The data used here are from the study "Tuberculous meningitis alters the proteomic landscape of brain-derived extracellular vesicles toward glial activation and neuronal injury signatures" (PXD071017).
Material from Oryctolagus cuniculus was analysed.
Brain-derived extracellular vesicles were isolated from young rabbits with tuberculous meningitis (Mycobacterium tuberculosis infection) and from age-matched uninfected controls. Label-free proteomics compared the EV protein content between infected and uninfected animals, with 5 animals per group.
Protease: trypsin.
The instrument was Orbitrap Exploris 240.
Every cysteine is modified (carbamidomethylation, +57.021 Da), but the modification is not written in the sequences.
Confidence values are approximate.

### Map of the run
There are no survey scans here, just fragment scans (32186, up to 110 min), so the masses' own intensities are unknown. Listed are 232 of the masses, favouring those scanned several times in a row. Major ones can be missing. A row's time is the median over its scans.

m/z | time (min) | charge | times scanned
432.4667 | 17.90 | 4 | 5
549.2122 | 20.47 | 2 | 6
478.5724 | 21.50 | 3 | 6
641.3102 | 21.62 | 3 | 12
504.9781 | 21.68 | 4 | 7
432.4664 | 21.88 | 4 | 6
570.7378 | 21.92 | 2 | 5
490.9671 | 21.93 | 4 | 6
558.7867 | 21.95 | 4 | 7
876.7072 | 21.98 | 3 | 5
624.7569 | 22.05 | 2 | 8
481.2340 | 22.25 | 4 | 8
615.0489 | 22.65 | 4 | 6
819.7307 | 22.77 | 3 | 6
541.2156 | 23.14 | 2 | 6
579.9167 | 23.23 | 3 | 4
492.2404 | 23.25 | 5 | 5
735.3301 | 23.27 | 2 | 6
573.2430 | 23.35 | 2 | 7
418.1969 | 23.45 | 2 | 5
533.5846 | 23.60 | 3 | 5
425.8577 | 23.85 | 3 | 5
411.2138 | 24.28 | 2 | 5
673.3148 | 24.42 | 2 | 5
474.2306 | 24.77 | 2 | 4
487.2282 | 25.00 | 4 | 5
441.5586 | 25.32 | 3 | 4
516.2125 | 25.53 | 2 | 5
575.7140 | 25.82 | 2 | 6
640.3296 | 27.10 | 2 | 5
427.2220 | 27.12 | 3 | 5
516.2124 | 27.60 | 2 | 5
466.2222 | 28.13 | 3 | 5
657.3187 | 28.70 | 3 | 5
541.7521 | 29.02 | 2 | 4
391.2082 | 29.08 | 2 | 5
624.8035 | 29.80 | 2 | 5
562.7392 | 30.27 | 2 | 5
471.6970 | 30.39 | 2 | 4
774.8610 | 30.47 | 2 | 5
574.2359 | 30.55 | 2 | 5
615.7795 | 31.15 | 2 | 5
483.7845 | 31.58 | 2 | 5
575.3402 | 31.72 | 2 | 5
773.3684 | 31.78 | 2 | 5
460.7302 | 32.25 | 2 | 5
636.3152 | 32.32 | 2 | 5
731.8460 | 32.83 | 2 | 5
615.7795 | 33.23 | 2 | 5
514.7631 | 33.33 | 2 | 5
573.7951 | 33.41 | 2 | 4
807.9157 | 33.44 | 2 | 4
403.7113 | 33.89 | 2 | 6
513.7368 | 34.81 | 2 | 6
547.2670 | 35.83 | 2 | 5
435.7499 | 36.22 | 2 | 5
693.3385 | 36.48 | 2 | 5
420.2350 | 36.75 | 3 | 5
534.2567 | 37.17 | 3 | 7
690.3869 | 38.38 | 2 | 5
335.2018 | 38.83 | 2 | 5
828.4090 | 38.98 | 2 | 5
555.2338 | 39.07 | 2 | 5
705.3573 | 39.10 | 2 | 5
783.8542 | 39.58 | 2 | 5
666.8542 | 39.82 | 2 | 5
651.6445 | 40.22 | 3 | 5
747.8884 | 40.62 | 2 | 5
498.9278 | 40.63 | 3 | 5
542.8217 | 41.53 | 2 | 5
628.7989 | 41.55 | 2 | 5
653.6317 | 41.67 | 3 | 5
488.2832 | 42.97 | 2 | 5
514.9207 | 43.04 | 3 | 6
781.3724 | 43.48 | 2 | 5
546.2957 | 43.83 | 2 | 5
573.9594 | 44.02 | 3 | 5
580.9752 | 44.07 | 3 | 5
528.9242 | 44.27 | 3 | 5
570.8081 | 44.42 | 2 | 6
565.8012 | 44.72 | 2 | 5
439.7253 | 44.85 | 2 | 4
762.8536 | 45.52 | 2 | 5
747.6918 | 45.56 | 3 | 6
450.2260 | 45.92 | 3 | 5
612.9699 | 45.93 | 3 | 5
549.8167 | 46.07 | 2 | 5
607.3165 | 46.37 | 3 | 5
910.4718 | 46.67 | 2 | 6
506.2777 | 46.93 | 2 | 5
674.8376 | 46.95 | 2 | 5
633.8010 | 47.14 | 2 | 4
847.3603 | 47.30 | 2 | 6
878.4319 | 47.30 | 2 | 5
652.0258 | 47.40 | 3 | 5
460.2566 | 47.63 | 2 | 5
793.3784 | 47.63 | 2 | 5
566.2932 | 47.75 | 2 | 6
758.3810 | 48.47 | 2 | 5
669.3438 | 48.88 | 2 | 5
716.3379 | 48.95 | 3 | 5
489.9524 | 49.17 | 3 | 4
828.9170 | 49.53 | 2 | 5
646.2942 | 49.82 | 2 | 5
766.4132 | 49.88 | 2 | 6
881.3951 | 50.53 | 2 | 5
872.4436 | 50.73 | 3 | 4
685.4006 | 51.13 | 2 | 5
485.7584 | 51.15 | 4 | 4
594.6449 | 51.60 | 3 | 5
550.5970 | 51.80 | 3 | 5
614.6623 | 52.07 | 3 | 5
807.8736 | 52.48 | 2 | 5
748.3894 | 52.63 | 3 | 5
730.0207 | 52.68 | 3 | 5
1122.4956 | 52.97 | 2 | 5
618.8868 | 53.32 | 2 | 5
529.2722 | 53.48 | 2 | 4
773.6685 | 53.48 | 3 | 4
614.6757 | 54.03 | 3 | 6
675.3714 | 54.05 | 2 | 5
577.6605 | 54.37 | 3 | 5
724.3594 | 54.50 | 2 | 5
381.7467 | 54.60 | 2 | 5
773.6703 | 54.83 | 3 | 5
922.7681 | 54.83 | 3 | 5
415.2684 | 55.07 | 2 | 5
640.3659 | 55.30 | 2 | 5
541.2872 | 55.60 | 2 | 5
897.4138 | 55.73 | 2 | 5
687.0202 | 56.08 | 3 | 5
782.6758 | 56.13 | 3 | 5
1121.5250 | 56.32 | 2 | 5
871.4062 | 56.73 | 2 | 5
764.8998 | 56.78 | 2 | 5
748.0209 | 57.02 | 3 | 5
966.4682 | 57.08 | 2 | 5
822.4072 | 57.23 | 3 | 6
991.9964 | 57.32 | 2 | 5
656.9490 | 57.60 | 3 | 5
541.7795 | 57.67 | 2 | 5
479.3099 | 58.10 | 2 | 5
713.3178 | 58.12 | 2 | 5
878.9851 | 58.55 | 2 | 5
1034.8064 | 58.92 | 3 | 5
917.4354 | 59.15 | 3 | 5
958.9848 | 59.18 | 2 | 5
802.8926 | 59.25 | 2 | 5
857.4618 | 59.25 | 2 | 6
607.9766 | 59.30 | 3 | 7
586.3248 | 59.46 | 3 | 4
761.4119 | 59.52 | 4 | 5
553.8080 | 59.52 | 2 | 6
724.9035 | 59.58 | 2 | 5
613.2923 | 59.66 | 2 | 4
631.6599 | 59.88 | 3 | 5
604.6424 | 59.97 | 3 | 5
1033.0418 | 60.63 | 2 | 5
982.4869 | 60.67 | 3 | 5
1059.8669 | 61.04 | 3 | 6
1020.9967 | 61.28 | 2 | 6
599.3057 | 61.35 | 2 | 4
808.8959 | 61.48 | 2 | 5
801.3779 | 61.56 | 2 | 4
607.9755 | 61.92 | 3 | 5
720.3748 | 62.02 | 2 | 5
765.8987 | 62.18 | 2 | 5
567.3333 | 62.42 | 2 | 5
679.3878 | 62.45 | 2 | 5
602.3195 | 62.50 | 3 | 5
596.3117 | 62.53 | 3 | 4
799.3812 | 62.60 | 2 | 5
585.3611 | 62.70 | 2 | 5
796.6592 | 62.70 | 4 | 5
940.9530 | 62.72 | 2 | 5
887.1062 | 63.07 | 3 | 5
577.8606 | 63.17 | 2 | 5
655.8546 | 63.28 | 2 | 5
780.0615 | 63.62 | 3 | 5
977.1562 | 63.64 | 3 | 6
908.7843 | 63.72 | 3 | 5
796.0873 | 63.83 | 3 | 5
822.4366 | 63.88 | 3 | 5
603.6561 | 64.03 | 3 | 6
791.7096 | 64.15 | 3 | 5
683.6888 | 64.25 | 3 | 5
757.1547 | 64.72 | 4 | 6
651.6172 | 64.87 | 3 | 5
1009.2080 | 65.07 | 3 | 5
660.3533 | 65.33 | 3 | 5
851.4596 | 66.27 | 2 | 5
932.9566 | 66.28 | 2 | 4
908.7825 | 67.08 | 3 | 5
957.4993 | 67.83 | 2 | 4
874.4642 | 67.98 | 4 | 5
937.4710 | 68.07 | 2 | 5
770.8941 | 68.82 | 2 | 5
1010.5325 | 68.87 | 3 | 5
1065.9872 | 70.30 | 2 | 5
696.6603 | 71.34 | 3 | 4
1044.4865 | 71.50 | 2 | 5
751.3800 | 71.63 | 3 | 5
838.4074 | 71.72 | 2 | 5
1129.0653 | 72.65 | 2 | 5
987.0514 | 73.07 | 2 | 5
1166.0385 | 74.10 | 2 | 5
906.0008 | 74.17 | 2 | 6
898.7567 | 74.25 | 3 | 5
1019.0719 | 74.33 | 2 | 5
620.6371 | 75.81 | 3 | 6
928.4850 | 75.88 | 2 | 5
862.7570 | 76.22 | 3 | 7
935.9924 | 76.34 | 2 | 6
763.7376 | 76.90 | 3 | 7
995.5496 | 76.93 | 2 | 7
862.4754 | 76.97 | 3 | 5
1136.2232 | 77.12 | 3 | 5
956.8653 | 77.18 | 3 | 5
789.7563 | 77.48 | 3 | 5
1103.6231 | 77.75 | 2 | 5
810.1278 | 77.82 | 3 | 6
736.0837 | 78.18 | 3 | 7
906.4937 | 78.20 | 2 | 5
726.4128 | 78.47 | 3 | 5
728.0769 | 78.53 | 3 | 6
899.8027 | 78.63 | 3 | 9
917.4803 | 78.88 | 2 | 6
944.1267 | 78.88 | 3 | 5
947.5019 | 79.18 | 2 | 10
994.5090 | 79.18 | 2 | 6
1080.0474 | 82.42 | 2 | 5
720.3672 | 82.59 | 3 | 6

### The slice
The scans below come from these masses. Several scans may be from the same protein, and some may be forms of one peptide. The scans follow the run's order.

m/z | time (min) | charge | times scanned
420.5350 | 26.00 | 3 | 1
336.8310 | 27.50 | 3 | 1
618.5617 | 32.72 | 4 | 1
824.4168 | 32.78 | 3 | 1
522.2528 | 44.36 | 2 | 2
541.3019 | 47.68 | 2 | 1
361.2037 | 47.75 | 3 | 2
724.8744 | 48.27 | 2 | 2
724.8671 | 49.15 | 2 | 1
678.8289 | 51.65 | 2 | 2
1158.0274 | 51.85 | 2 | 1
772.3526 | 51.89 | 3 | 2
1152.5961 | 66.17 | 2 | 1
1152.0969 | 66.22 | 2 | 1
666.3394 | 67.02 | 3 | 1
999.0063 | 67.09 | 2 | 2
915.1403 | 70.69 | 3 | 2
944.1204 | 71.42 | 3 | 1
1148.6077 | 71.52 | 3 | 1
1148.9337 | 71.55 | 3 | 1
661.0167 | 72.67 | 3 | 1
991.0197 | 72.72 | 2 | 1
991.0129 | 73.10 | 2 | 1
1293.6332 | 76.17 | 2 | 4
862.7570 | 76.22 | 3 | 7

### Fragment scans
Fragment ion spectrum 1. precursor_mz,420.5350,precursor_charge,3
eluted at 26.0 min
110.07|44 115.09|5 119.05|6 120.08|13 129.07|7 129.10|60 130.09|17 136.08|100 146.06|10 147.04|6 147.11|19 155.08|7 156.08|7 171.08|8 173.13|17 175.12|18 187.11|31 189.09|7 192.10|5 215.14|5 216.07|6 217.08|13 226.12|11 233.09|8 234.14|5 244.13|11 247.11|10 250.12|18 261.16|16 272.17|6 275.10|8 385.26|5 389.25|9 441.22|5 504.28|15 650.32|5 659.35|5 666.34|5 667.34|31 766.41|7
What it could be:
1) NYTDVYDKNK (confident, 99%)
Assignments: 136.08 Y immonium | 129.10 y1-H2O | 667.34 y5 | 147.11 y1 | 250.12 a2 | 130.09 y1-NH3 | 261.16 y2 | 504.28 y4 | 217.08 int(TD) | 244.13 y2-NH3 | 389.25 y3 | 766.41 y6 | 189.09 int(TD-CO) | 441.22 y7^2 | 650.32 y5-NH3

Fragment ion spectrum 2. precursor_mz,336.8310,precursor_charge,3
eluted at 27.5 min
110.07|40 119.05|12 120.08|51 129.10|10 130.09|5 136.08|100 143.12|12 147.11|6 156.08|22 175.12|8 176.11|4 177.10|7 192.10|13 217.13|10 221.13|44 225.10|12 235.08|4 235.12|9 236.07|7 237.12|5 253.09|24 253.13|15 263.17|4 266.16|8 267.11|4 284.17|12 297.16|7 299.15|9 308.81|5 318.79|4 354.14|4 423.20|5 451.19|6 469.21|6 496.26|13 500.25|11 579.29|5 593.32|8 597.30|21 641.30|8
What it could be:
1) YTFPSEHK (confident, 99%)
Assignments: 136.08 Y immonium | 120.08 F immonium | 110.07 H immonium | 597.30 y5 | 284.17 y2 | 500.25 y4 | 129.10 y1-H2O | 299.15 y5^2 | 266.16 y2-H2O | 147.11 y1 | 451.19 int(PSEH) | 130.09 y1-NH3 | 237.12 a2 | 579.29 y5-H2O | 267.11 int(EH) | 354.14 int(SEH)

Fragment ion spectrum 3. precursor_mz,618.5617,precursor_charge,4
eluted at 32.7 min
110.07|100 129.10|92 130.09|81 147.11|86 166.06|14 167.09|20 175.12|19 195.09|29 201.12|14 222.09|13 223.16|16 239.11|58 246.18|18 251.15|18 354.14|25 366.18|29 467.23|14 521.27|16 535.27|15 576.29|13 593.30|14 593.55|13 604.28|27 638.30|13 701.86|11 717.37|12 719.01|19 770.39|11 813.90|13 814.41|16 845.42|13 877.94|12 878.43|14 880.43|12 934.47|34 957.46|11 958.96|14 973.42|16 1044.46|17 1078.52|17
What it could be:
1) THDLHIQSHISENRDEIEAVK (confident, 99%)
Assignments: 110.07 H immonium | 129.10 y1-H2O | 147.11 y1 | 130.09 y1-NH3 | 239.11 b2 | 934.47 y16^2 | 366.18 int(HDL) | 604.28 b5 | 354.14 b3 | 719.01 b18^3 | 251.15 int(LH) | 246.18 y2 | 814.41 y14^2 M+1 | 223.16 int(LH-CO) | 535.27 b9^2 | 201.12 int(IS) | 467.23 b4 | 878.43 y15^2 M+1 | 593.30 y10-NH3^2 | 638.30 b16^3 | 845.42 b7 | 813.90 y14^2 | 576.29 a5 | 717.37 b6 | 877.94 y15^2 | 701.86 y12^2 | 770.39 y13^2

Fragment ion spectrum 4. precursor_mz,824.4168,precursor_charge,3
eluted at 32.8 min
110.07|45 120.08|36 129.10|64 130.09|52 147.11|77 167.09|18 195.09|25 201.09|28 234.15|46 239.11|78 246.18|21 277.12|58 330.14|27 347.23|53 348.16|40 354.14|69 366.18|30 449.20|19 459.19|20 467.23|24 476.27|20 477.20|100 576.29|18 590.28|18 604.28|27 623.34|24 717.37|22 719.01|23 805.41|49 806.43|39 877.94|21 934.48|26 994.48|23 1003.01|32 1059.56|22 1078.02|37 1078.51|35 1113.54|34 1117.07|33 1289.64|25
The same neutral mass as scan 3, in a different charge state and at about the same time. Recurring here: scan 3's b3, b4, b5, b6, y1, y2, y15^2 and y16^2.
What it could be:
1) THDLHIQSHISENRDEIEAVK (fairly confident, 90%)
Assignments: 239.11 b2 | 147.11 y1 | 354.14 b3 | 129.10 y1-H2O | 130.09 y1-NH3 | 110.07 H immonium | 1078.02 b18^2 | 1113.54 b19^2 | 1117.07 y19^2 | 1003.01 y17^2 | 366.18 int(HDL) | 201.09 int(EA) | 604.28 b5 | 934.48 y16^2 | 1289.64 y11 | 467.23 b4 | 994.48 y17-NH3^2 | 1059.56 y18^2 | 717.37 b6 | 877.94 y15^2 | 246.18 y2 | 576.29 a5

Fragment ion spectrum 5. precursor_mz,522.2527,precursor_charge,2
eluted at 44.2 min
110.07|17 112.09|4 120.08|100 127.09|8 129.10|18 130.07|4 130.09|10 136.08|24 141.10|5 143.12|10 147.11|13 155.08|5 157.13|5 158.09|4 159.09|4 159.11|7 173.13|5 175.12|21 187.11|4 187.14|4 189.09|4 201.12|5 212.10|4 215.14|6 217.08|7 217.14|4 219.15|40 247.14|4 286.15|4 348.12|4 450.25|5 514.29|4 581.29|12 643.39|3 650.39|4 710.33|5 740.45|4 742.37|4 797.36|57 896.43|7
What it could be:
1) FVSEMFQR (confident, 99%)
Assignments: 120.08 F immonium | 797.36 y6 | 219.15 a2 | 175.12 y1 | 581.29 y4 | 159.11 int(VS-CO) | 217.08 int(SE) | 896.43 y7 | 450.25 y3 | 710.33 y5 | 158.09 y1-NH3 | 247.14 b2 | 348.12 int(SEM) | 286.15 y2-NH3 | 187.11 int(VS) | 112.09 R-NH3 immonium | 189.09 int(SE-CO)

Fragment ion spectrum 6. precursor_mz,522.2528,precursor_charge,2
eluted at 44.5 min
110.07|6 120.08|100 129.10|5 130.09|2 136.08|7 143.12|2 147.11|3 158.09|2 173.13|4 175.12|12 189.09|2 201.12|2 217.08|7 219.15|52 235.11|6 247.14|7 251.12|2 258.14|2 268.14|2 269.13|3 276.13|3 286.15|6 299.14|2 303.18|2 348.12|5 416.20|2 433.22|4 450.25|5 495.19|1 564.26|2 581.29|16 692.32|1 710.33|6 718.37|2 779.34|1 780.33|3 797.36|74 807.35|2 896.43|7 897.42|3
The same precursor as scan 5 and at about the same time. Recurring here: scan 5's b2, y1, y3, y4, y5, y6 and y7.
What it could be:
1) FVSEMFQR (confident, 99%)
Assignments: 120.08 F immonium | 797.36 y6 | 219.15 a2 | 581.29 y4 | 175.12 y1 | 217.08 int(SE) | 247.14 b2 | 896.43 y7 | 710.33 y5 | 286.15 y2-NH3 | 348.12 int(SEM) | 450.25 y3 | 433.22 y3-NH3 | 780.33 y6-NH3 | 276.13 int(FQ) | 189.09 int(SE-CO) | 303.18 y2 | 158.09 y1-NH3 | 564.26 y4-NH3 | 692.32 y5-H2O | 779.34 y6-H2O | 495.19 int(SEMF)

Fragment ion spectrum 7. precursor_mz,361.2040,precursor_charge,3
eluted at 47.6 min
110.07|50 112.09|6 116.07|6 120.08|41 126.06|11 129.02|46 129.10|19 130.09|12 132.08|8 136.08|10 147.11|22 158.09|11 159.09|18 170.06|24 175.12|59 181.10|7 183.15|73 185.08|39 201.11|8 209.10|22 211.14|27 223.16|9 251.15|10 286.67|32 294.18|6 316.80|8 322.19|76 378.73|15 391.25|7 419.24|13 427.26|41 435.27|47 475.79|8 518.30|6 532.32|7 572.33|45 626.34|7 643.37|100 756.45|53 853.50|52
What it could be:
1) MPPLAHIFR (confident, 99%)
Assignments: 643.37 y5 | 322.19 y2 | 183.15 int(PL-CO) | 175.12 y1 | 756.45 y6 | 853.50 y7 | 110.07 H immonium | 435.27 y3 | 572.33 y4 | 120.08 F immonium | 427.26 y7^2 | 286.67 y4^2 | 211.14 int(PL) | 209.10 int(AH) | 378.73 y6^2 | 419.24 int(PLAH) | 158.09 y1-NH3 | 251.15 int(HI) | 223.16 int(HI-CO) | 201.11 a2 | 475.79 y8^2 | 626.34 y5-NH3 | 532.32 int(PLAHI) | 112.09 R-NH3 immonium

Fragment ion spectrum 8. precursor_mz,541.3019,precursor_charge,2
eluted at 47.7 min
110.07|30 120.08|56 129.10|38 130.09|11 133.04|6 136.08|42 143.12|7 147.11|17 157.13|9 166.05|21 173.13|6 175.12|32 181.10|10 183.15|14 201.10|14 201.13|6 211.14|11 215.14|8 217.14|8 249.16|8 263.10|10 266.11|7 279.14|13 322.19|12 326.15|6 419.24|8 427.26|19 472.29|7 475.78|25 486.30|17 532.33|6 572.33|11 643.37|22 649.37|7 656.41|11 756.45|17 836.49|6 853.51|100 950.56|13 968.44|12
The same neutral mass as scan 7, at another charge and at about the same time. The peaks in common include that scan's y1, y2, y4, y5, y6, y7, y7^2 and y8^2.
What it could be:
1) MPPLAHIFR (confident, 99%)
Assignments: 853.51 y7 | 120.08 F immonium | 175.12 y1 | 110.07 H immonium | 475.78 y8^2 | 643.37 y5 | 427.26 y7^2 | 756.45 y6 | 201.10 a2 | 183.15 int(PL-CO) | 950.56 y8 | 322.19 y2 | 572.33 y4 | 211.14 int(PL) | 419.24 int(PLAH) | 326.15 b3

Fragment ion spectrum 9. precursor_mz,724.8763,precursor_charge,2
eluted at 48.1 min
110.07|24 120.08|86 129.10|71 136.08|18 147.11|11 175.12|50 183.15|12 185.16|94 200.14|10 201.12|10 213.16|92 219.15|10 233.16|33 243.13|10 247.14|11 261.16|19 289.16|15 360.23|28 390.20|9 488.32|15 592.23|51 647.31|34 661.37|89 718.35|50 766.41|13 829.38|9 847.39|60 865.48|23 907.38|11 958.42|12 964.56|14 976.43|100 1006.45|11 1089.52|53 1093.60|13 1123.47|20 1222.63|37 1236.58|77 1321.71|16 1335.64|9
What it could be:
1) IVFLEEASQQER (confident, 99%)
Assignments: 976.43 y8 | 185.16 a2 | 213.16 b2 | 120.08 F immonium | 1236.58 y10 | 847.39 y7 | 1089.52 y9 | 175.12 y1 | 718.35 y6 | 647.31 y5 | 233.16 int(FL-CO) | 360.23 b3 | 261.16 int(FL) | 958.42 y8-H2O | 247.14 int(VF) | 243.13 int(LE) | 219.15 int(VF-CO) | 829.38 y7-H2O | 390.20 int(FLE)
Another precursor seems to contribute: KVEEVVYDLSIR (2+), giving 488.32 y4 | 766.41 y6 | 865.48 y7 | 1093.60 y9 | 1222.63 y10 | 1321.71 y11

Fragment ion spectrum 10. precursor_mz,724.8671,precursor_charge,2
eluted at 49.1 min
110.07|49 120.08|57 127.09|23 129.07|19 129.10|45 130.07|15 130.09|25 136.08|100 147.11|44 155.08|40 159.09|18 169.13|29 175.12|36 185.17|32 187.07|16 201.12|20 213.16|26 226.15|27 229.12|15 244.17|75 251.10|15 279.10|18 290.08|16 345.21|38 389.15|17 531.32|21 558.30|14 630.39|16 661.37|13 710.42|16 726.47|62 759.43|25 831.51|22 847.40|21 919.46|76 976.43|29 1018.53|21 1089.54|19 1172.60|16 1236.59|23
Same precursor as scan 9. Recurring here: scan 9's b2, y1, y7, y8, y9 and y10.
What it could be:
1) IVFLEEASQQER (fairly confident, 90%)
Assignments: 120.08 F immonium | 175.12 y1 | 185.17 a2 | 976.43 y8 | 213.16 b2 | 1236.59 y10 | 847.40 y7 | 1089.54 y9

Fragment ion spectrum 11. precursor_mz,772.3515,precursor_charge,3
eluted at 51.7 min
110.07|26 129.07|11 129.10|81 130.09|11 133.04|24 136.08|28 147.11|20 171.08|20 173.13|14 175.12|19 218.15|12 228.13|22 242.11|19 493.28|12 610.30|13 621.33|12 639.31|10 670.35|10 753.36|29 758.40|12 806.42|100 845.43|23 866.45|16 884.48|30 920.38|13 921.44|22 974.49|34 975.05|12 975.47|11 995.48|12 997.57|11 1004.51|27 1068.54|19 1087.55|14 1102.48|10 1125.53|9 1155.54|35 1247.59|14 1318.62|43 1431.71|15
What it could be:
1) TVMAHGCYLSAEELNTFSER (fairly confident, 90%)
Assignments: 136.08 Y immonium | 110.07 H immonium | 133.04 C(cam) immonium | 175.12 y1 | 173.13 a2 | 920.38 b8 | 995.48 y8 | 1102.48 b10-H2O | 639.31 y5
Another precursor seems to contribute: KIDGQQTIIACIESHQFQAK (3+), giving 147.11 y1 | 218.15 y2 | 493.28 y4 | 621.33 y5 | 670.35 b6 | 845.43 y7 | 884.48 b8 | 997.57 b9 | 1087.55 y9 | 1247.59 y10 | 1318.62 y11 | 1431.71 y12

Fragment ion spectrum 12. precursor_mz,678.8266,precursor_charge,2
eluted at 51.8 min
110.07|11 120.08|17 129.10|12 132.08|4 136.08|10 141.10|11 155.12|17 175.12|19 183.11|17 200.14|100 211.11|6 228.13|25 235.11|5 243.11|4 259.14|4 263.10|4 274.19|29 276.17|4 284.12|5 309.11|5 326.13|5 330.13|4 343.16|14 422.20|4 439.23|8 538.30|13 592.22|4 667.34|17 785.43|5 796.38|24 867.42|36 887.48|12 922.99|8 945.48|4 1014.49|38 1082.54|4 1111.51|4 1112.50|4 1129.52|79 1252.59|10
What it could be:
1) NIDFAEEVYTR (confident, 99%)
Assignments: 200.14 a2 | 1129.52 y9 | 1014.49 y8 | 867.42 y7 | 228.13 b2 | 796.38 y6 | 175.12 y1 | 120.08 F immonium | 667.34 y5 | 343.16 b3 | 538.30 y4 | 136.08 Y immonium | 439.23 y3 | 211.11 b2-NH3 | 326.13 b3-NH3 | 235.11 int(DF-CO) | 1112.50 y9-NH3 | 263.10 int(DF) | 1111.51 y9-H2O | 330.13 int(AEE) | 422.20 y3-NH3 | 276.17 y2 | 259.14 y2-NH3

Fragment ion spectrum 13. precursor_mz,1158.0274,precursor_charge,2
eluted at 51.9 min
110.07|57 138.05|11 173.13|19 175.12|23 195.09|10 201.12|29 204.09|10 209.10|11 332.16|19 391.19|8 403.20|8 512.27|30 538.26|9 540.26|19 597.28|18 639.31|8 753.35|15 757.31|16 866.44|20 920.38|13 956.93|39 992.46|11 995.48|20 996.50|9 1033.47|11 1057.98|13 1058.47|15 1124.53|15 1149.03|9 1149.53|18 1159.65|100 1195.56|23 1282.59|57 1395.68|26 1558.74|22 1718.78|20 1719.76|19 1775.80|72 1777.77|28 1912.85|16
The same neutral mass as scan 11, at another charge and at about the same time. Recurring here: that scan's b8, y1, y5 and y8.
What it could be:
1) TVMAHGCYLSAEELNTFSER (confident, 99%)
Assignments: 1775.80 y15 | 1282.59 y11 | 110.07 H immonium | 956.93 y16^2 | 512.27 a5 | 201.12 b2 | 1777.77 b16 | 1395.68 y12 | 175.12 y1 | 1195.56 y10 | 1558.74 y13 | 995.48 y8 | 866.44 y7 | 1718.78 y14 | 173.13 a2 | 540.26 b5 | 332.16 b3 | 1149.53 prec-H2O^2 M+1 | 597.28 b6 | 1912.85 y16 | 757.31 b7 | 1124.53 y9 | 753.35 y6 | 1057.98 y18^2 | 920.38 b8 | 992.46 y17^2 | 1033.47 b9 | 209.10 int(AH) | 195.09 int(HG) | 538.26 y4 | 1149.03 prec-H2O^2 | 403.20 b4 | 391.19 y3 | 639.31 y5

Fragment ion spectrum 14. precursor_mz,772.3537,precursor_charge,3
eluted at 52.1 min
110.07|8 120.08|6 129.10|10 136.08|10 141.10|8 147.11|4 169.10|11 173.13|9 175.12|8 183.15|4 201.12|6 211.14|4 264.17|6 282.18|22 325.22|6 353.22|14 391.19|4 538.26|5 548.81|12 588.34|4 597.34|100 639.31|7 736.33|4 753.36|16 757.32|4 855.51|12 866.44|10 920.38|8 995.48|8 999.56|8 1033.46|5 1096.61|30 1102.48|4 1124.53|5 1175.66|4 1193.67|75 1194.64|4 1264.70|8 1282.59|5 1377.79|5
Same neutral mass as scan 13, in a different charge state and at about the same time. Shared peaks include that scan's y3, y4, y5, y6, y7, y8, y9 and y11.
What it could be:
1) TVMAHGCYLSAEELNTFSER (confident, 99%)
Assignments: 753.36 y6 | 136.08 Y immonium | 866.44 y7 | 173.13 a2 | 920.38 b8 | 175.12 y1 | 995.48 y8 | 110.07 H immonium | 639.31 y5 | 201.12 b2 | 120.08 F immonium | 538.26 y4 | 1033.46 b9 | 1124.53 y9 | 1282.59 y11 | 757.32 b7 | 736.33 y6-NH3 | 1102.48 b10-H2O | 391.19 y3

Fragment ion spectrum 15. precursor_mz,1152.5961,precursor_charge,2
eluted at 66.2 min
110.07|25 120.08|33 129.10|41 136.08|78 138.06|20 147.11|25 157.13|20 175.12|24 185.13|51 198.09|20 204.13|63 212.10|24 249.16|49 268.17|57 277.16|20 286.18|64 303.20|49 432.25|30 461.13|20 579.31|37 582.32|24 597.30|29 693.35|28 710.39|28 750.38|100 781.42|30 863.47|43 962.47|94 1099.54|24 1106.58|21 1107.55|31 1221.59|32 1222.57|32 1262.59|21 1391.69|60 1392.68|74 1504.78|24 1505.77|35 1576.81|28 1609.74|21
What it could be:
1) LATLGGSQALGLDN(deam)EIGNFEVGK (tentative, 55%)
2) LATLGGSQALGLDNEIGNFEVGK selected as M+1 (doubtful, 30%)
Assignments (first sequence): 750.38 y7 | 1392.68 y13 | 286.18 b3 | 204.13 y2 | 268.17 b3-H2O | 185.13 b2 | 303.20 y3 | 863.47 y8 | 129.10 y1-H2O | 579.31 y5 | 1505.77 y14 | 120.08 F immonium | 1222.57 y11 | 1107.55 y10 | 781.42 b9-H2O | 432.25 y4 | 693.35 y6 | 1576.81 y15 | 710.39 b8-H2O | 147.11 y1 | 582.32 b7-H2O | 157.13 a2

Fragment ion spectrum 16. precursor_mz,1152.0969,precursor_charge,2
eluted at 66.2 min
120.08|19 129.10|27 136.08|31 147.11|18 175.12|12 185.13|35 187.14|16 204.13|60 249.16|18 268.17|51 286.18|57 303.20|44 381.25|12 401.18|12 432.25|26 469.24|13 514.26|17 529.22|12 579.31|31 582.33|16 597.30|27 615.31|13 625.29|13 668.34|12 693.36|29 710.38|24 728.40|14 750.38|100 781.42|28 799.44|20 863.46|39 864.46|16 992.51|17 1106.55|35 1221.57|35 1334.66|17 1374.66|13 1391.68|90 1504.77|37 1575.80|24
What it could be:
1) LATLGGSQALGLDNEIGNFEVGK (confident, 99%)
Assignments: 750.38 y7 | 1391.68 y13 | 204.13 y2 | 286.18 b3 | 268.17 b3-H2O | 303.20 y3 | 863.46 y8 | 1504.77 y14 | 1221.57 y11 | 185.13 b2 | 1106.55 y10 | 579.31 y5 | 693.36 y6 | 781.42 b9-H2O | 129.10 y1-H2O | 432.25 y4 | 710.38 b8-H2O | 1575.80 y15 | 799.44 b9 | 120.08 F immonium | 147.11 y1 | 1334.66 y12 | 992.51 y9 | 582.33 b7-H2O | 728.40 b8 | 1374.66 y13-NH3 | 381.25 b4-H2O

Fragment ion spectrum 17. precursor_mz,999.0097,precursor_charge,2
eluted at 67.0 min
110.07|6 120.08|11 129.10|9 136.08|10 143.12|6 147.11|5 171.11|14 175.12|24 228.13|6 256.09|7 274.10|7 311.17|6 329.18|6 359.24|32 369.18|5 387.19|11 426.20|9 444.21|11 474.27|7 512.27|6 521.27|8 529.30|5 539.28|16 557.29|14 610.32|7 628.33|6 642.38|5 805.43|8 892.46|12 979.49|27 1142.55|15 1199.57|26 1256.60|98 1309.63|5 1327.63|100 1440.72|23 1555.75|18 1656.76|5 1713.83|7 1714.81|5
What it could be:
1) IGLGTDIAGGYSSSMLDAIR (confident, 99%)
Assignments: 1327.63 y13 | 1256.60 y12 | 359.24 y3 | 979.49 y9 | 1199.57 y11 | 175.12 y1 | 1440.72 y14 | 1555.75 y15 | 539.28 b6-H2O | 1142.55 y10 | 171.11 b2 | 557.29 b6 | 892.46 y8 | 387.19 int(LGTD) | 136.08 Y immonium | 805.43 y7 | 274.10 int(GTD) | 474.27 y4 | 256.09 int(GTD-H2O) | 143.12 a2 | 329.18 int(GLGT) | 228.13 int(GLG) | 529.30 a6 | 1309.63 y13-H2O

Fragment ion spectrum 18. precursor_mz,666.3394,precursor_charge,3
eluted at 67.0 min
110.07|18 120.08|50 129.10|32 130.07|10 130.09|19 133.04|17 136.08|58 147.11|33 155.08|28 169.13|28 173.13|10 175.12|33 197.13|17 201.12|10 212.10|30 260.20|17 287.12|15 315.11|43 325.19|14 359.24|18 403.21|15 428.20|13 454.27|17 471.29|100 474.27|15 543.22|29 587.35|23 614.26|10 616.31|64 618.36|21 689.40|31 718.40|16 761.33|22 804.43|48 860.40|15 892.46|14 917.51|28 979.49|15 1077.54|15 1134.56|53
Same neutral mass as scan 17, at another charge and at about the same time. Recurring here: scan 17's y1, y3, y4, y8 and y9.
What it could be:
1) IGLGTDIAGGYSSSMLDAIR (fairly confident, 90%)
Assignments: 136.08 Y immonium | 175.12 y1 | 587.35 y5 | 359.24 y3 | 718.40 y6 | 979.49 y9 | 403.21 y7^2 | 474.27 y4 | 892.46 y8

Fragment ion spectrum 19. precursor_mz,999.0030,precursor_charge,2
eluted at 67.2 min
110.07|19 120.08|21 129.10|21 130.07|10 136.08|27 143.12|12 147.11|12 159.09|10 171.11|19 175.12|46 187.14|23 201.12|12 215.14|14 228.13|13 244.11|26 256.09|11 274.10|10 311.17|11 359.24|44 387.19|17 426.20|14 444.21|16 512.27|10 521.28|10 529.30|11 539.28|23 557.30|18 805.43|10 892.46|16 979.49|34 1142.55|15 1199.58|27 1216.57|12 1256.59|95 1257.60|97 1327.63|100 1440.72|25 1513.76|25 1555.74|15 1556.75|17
Same neutral mass as scan 18, at another charge and at about the same time. Shared peaks include scan 18's y1, y3, y8 and y9.
What it could be:
1) IGLGTDIAGGYSSSMLDAIR (confident, 99%)
Assignments: 1327.63 y13 | 1257.60 y12 M+1 | 1256.59 y12 | 175.12 y1 | 359.24 y3 | 979.49 y9 | 1199.58 y11 | 136.08 Y immonium | 1440.72 y14 | 539.28 b6-H2O | 171.11 b2 | 557.30 b6 | 387.19 int(LGTD) | 1556.75 y15 M+1 | 892.46 y8 | 1555.74 y15 | 1142.55 y10 | 228.13 int(GLG) | 143.12 a2 | 256.09 int(GTD-H2O) | 529.30 a6 | 805.43 y7 | 274.10 int(GTD)

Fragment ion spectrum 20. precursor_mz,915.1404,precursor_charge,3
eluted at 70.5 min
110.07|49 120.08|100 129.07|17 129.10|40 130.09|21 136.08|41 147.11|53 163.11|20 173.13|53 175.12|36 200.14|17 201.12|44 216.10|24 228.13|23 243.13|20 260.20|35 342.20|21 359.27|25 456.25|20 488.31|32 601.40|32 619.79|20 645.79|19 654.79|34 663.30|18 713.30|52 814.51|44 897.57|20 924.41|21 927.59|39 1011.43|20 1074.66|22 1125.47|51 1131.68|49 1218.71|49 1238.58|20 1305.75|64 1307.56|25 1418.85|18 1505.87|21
What it could be:
1) GASISHCPNSNLSLSSGFLNVLEVLK (confident, 99%)
Assignments: 120.08 F immonium | 1305.75 y12 | 173.13 int(SI-CO) | 147.11 y1 | 713.30 b7 | 1125.47 b11 | 1131.68 y10 | 1218.71 y11 | 110.07 H immonium | 814.51 y7 | 201.12 int(SI) | 129.10 y1-H2O | 927.59 y8 | 260.20 y2 | 654.79 b13-NH3^2 | 601.40 y5 | 488.31 y4 | 359.27 y3 | 1307.56 b13-H2O | 216.10 b3 | 228.13 int(NL) | 1074.66 y9 | 130.09 y1-NH3 | 1505.87 y14 | 342.20 int(VLE) | 924.41 b9 | 619.79 b12^2 | 243.13 int(LE) | 1011.43 b10 | 1238.58 b12 | 456.25 int(NVLE) | 1418.85 y13 | 663.30 b13^2 | 200.14 int(NL-CO) | 129.07 b2

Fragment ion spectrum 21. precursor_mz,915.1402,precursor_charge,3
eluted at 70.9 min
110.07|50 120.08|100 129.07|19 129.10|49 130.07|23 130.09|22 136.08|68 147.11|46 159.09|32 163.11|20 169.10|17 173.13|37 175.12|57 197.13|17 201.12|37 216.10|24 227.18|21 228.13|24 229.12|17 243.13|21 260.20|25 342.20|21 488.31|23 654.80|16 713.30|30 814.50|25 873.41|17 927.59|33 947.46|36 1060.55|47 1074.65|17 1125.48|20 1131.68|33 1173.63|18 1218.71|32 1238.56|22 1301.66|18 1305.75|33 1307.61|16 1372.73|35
Same precursor as scan 20 and at about the same time. Recurring here: scan 20's y2, y4, y7, y8, y9, y10, y11 and y12.
What it could be:
1) GASISHCPNSNLSLSSGFLNVLEVLK (confident, 99%)
Assignments: 120.08 F immonium | 110.07 H immonium | 129.10 y1-H2O | 147.11 y1 | 173.13 int(SI-CO) | 201.12 int(SI) | 1305.75 y12 | 927.59 y8 | 1131.68 y10 | 1218.71 y11 | 713.30 b7 | 814.50 y7 | 260.20 y2 | 216.10 b3 | 228.13 int(NL) | 488.31 y4 | 1238.56 b12 | 130.09 y1-NH3 | 342.20 int(VLE) | 243.13 int(LE) | 1125.48 b11 | 129.07 b2 | 229.12 int(EV) | 1074.65 y9

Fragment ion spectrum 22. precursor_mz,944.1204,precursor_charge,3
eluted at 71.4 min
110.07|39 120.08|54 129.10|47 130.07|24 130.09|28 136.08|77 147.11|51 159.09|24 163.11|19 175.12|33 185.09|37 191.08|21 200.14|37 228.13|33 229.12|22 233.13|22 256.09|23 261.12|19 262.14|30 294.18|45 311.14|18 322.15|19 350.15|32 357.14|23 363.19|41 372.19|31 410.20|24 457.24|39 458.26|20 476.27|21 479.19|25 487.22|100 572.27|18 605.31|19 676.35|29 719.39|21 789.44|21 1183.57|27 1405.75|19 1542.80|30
What it could be:
1) N(deam)GTTTACYFGTIHTDSSLLLAEITDK (fairly confident, 90%)
Assignments: 136.08 Y immonium | 120.08 F immonium | 147.11 y1 | 129.10 y1-H2O | 363.19 y3 | 110.07 H immonium | 1542.80 y14 | 262.14 y2 | 676.35 y6 | 130.09 y1-NH3 | 256.09 b3-H2O | 357.14 b4-H2O | 476.27 y4 | 789.44 y7 | 458.26 y4-H2O | 605.31 y5 | 1405.75 y13

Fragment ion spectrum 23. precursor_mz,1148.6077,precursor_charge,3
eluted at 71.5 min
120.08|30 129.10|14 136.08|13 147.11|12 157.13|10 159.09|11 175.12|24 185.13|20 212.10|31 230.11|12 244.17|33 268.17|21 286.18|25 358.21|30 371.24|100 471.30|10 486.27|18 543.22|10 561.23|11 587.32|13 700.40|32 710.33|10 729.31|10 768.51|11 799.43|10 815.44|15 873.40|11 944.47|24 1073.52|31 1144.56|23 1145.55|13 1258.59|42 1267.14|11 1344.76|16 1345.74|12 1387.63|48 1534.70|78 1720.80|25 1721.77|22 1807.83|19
Against scan 16, the neutral mass is about 1140.62 Da heavier. The peaks in common include scan 16's b2, b3, b9 and y1. Shifted by that mass: that scan's y2 to 1344.76 (y12 here).
What it could be:
1) LATLGGSQALGLDNEIGNFEVGKEFDALLINPK (fairly confident, 90%)
Assignments: 244.17 y2 | 358.21 y3 | 120.08 F immonium | 286.18 b3 | 268.17 b3-H2O | 185.13 b2 | 1344.76 y12 | 129.10 y1-H2O | 147.11 y1 | 471.30 y4 | 157.13 a2 | 799.43 b9
Another precursor seems to contribute: ASAFNSWFENAEEDLTDPVR (2+), giving 175.12 y1 | 230.11 b3 | 371.24 y3 | 486.27 y4 | 587.32 y5 | 700.40 y6 | 944.47 y8 | 1073.52 y9 | 1258.59 y11 | 1387.63 y12 | 1534.70 y13 | 1720.80 y14

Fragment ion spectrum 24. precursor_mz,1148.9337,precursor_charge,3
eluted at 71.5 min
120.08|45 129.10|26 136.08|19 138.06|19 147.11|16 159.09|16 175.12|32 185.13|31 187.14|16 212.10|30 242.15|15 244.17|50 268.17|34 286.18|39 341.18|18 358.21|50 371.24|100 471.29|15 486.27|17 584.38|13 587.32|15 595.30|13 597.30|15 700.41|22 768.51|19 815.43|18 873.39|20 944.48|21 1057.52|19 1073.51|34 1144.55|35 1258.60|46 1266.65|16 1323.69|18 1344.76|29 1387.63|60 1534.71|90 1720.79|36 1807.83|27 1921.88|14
What it could be:
1) LATLGGSQALGLDN(deam)EIGNFEVGKEFDALLINPK (doubtful, 35%)
2) LATLGGSQALGLDNEIGN(deam)FEVGKEFDALLINPK (doubtful, 30%)
3) LATLGGSQ(deam)ALGLDNEIGNFEVGKEFDALLINPK (doubtful, 10%)
4) LATLGGSQALGLDNEIGNFEVGKEFDALLINPK selected as M+1 (doubtful, 10%)
Assignments (first sequence): 244.17 y2 | 358.21 y3 | 120.08 F immonium | 286.18 b3 | 268.17 b3-H2O | 185.13 b2 | 1344.76 y12 | 129.10 y1-H2O | 768.51 y7 | 341.18 y3-NH3 | 1323.69 y24^2 | 147.11 y1 | 242.15 int(ALG) | 471.29 y4 | 584.38 y5

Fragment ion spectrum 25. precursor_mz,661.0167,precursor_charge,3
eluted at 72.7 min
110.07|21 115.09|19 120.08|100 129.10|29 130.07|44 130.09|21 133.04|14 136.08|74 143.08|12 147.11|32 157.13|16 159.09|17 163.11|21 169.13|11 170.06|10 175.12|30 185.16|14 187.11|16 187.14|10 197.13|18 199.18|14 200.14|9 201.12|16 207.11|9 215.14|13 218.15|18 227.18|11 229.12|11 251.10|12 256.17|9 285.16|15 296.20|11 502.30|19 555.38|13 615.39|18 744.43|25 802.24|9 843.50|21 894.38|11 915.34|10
What it could be:
1) FSLSCSETLLVELGNIAK (fairly confident, 90%)
Assignments: 120.08 F immonium | 147.11 y1 | 129.10 y1-H2O | 744.43 y7 | 130.09 y1-NH3 | 843.50 y8 | 502.30 y5 | 615.39 y6 | 218.15 y2 | 201.12 y2-NH3 | 285.16 int(LGN) | 133.04 C(cam) immonium | 894.38 b8-H2O | 200.14 y2-H2O | 207.11 a2

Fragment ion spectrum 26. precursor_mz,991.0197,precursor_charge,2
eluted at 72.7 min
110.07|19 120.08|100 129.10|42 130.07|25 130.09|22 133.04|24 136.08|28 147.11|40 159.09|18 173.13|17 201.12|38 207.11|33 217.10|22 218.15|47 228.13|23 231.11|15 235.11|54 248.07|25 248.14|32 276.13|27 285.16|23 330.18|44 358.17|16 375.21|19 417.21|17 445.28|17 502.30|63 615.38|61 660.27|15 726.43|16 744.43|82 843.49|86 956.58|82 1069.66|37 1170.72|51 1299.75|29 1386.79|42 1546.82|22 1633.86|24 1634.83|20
The same neutral mass as scan 25, at another charge and at about the same time. The peaks in common include scan 25's y1, y2, y5, y6, y7 and y8.
What it could be:
1) FSLSCSETLLVELGNIAK (confident, 99%)
Assignments: 120.08 F immonium | 843.49 y8 | 956.58 y9 | 744.43 y7 | 502.30 y5 | 615.38 y6 | 235.11 b2 | 1170.72 y11 | 218.15 y2 | 330.18 b3-H2O | 1386.79 y13 | 129.10 y1-H2O | 147.11 y1 | 201.12 y2-NH3 | 1069.66 y10 | 207.11 a2 | 1299.75 y12 | 248.07 int(SC) | 1633.86 y15 | 133.04 C(cam) immonium | 228.13 int(NI) | 285.16 int(LGN) | 1546.82 y14 | 217.10 b2-H2O | 130.09 y1-NH3 | 445.28 y4 | 417.21 b4-H2O

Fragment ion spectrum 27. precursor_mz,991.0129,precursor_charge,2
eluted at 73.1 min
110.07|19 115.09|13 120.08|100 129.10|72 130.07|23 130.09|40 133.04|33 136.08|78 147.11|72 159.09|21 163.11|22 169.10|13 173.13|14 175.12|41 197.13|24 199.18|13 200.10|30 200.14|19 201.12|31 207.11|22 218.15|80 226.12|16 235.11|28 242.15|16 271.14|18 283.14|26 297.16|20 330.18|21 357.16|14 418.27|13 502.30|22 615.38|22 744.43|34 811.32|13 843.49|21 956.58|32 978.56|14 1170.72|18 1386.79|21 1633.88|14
Same precursor as scan 26 and at about the same time. Recurring here: scan 26's y2, y5, y6, y7, y8, y9, y11 and y13.
What it could be:
1) FSLSCSETLLVELGNIAK (fairly confident, 90%)
Assignments: 120.08 F immonium | 218.15 y2 | 147.11 y1 | 129.10 y1-H2O | 130.09 y1-NH3 | 744.43 y7 | 133.04 C(cam) immonium | 956.58 y9 | 201.12 y2-NH3 | 235.11 b2 | 502.30 y5 | 615.38 y6 | 207.11 a2 | 1386.79 y13 | 843.49 y8 | 330.18 b3-H2O | 200.14 y2-H2O | 1170.72 y11 | 811.32 b7

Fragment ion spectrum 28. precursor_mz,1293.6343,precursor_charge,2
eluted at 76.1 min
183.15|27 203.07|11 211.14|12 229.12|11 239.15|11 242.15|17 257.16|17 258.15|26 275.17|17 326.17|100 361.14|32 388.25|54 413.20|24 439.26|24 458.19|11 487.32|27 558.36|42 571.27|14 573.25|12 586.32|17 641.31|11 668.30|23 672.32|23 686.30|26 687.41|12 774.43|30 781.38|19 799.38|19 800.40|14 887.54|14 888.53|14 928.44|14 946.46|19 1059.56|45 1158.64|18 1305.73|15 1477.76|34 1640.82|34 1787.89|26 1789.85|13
What it could be:
1) ASDSPIDLFYGDFVGDISEAVIQK (confident, 99%)
Assignments: 326.17 int(PID) | 388.25 y3 | 1059.56 y10 | 558.36 y5 | 1477.76 y14 | 1640.82 y15 | 361.14 b4 | 774.43 y7 | 487.32 y4 | 183.15 int(PI-CO) | 1787.89 y16 | 258.15 y2-NH3 | 686.30 b7 | 439.26 int(PIDL) | 413.20 int(DSPI) | 668.30 b7-H2O | 799.38 b8 | 781.38 b8-H2O | 946.46 b9 | 1158.64 y11 | 275.17 y2 | 586.32 int(PIDLF) | 242.15 int(IQ) | 257.16 y2-H2O | 1305.73 y12 | 887.54 y8 | 928.44 b9-H2O | 571.27 b6 | 211.14 int(PI) | 687.41 y6 | 458.19 b5 | 203.07 int(SD) | 229.12 int(ID)

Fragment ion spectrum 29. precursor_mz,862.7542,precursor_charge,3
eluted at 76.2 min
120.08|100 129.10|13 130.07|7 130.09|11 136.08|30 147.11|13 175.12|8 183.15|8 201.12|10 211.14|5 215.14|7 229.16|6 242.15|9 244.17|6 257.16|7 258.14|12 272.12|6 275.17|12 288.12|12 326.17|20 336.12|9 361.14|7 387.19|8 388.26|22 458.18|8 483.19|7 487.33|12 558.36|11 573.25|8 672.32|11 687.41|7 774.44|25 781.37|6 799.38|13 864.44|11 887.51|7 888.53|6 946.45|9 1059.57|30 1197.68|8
The same neutral mass as scan 28, in a different charge state and at about the same time. Shared peaks include that scan's b9, y2, y3, y4, y5, y6, y7 and y10.
What it could be:
1) ASDSPIDLFYGDFVGDISEAVIQK (confident, 99%)
Assignments: 120.08 F immonium | 1059.57 y10 | 136.08 Y immonium | 774.44 y7 | 388.26 y3 | 326.17 int(PID) | 799.38 b8 | 147.11 y1 | 129.10 y1-H2O | 487.33 y4 | 258.14 y2-NH3 | 275.17 y2 | 288.12 int(SEA) | 130.09 y1-NH3 | 558.36 y5 | 201.12 int(IS) | 946.45 b9 | 336.12 int(YGD) | 242.15 int(IQ) | 387.19 int(SEAV) | 183.15 int(PI-CO) | 361.14 b4 | 687.41 y6 | 483.19 int(FYGD) | 257.16 y2-H2O | 272.12 int(VGD) | 781.37 b8-H2O | 244.17 y4^2 | 211.14 int(PI)

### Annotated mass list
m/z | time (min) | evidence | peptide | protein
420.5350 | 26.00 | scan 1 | NYTDVYDKNK | GDA
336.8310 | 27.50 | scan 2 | YTFPSEHK | GDA
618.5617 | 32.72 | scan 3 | THDLHIQSHISENRDEIEAVK | GDA
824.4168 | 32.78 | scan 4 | THDLHIQSHISENRDEIEAVK | GDA
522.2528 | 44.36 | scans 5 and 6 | FVSEMFQR | GDA
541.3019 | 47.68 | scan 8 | MPPLAHIFR | GDA
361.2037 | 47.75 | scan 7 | MPPLAHIFR | GDA
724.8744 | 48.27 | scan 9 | IVFLEEASQQER | GDA
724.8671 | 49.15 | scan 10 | IVFLEEASQQER | GDA
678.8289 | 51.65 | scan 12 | NIDFAEEVYTR | GDA
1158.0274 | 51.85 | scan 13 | TVMAHGCYLSAEELNTFSER | GDA
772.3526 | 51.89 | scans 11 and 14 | TVMAHGCYLSAEELNTFSER | GDA
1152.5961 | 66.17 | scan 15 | LATLGGSQALGLDN(deam)EIGNFEVGK (uncertain) | GDA
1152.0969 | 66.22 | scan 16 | LATLGGSQALGLDNEIGNFEVGK | GDA
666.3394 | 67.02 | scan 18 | IGLGTDIAGGYSSSMLDAIR | GDA
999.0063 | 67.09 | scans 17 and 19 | IGLGTDIAGGYSSSMLDAIR | GDA
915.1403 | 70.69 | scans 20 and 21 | GASISHCPNSNLSLSSGFLNVLEVLK | GDA
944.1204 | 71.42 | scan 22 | N(deam)GTTTACYFGTIHTDSSLLLAEITDK | GDA
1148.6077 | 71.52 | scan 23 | LATLGGSQALGLDNEIGNFEVGKEFDALLINPK | GDA
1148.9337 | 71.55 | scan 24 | LATLGGSQALGLDN(deam)EIGNFEVGKEFDALLINPK (uncertain) | GDA
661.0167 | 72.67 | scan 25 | FSLSCSETLLVELGNIAK | GDA
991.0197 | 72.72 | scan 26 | FSLSCSETLLVELGNIAK | GDA
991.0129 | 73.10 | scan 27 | FSLSCSETLLVELGNIAK | GDA
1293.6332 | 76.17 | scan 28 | ASDSPIDLFYGDFVGDISEAVIQK | GDA
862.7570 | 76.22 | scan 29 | ASDSPIDLFYGDFVGDISEAVIQK | GDA

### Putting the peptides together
- Scans 1, 2, 3, 4, 5, 6, 7, 8, 9, 10, 11, 12, 13, 14, 15, 16, 17, 18, 19, 20, 21, 22, 23, 24, 25, 26, 27, 28 and 29: 15 peptides of Guanine deaminase (GDA, G1T386). These scans cover residues 6-14, 42-53, 106-113, 116-126, 134-159, 194-201, 214-252, 260-269, 275-320, 325-344 and 371-427 of its 454 residues.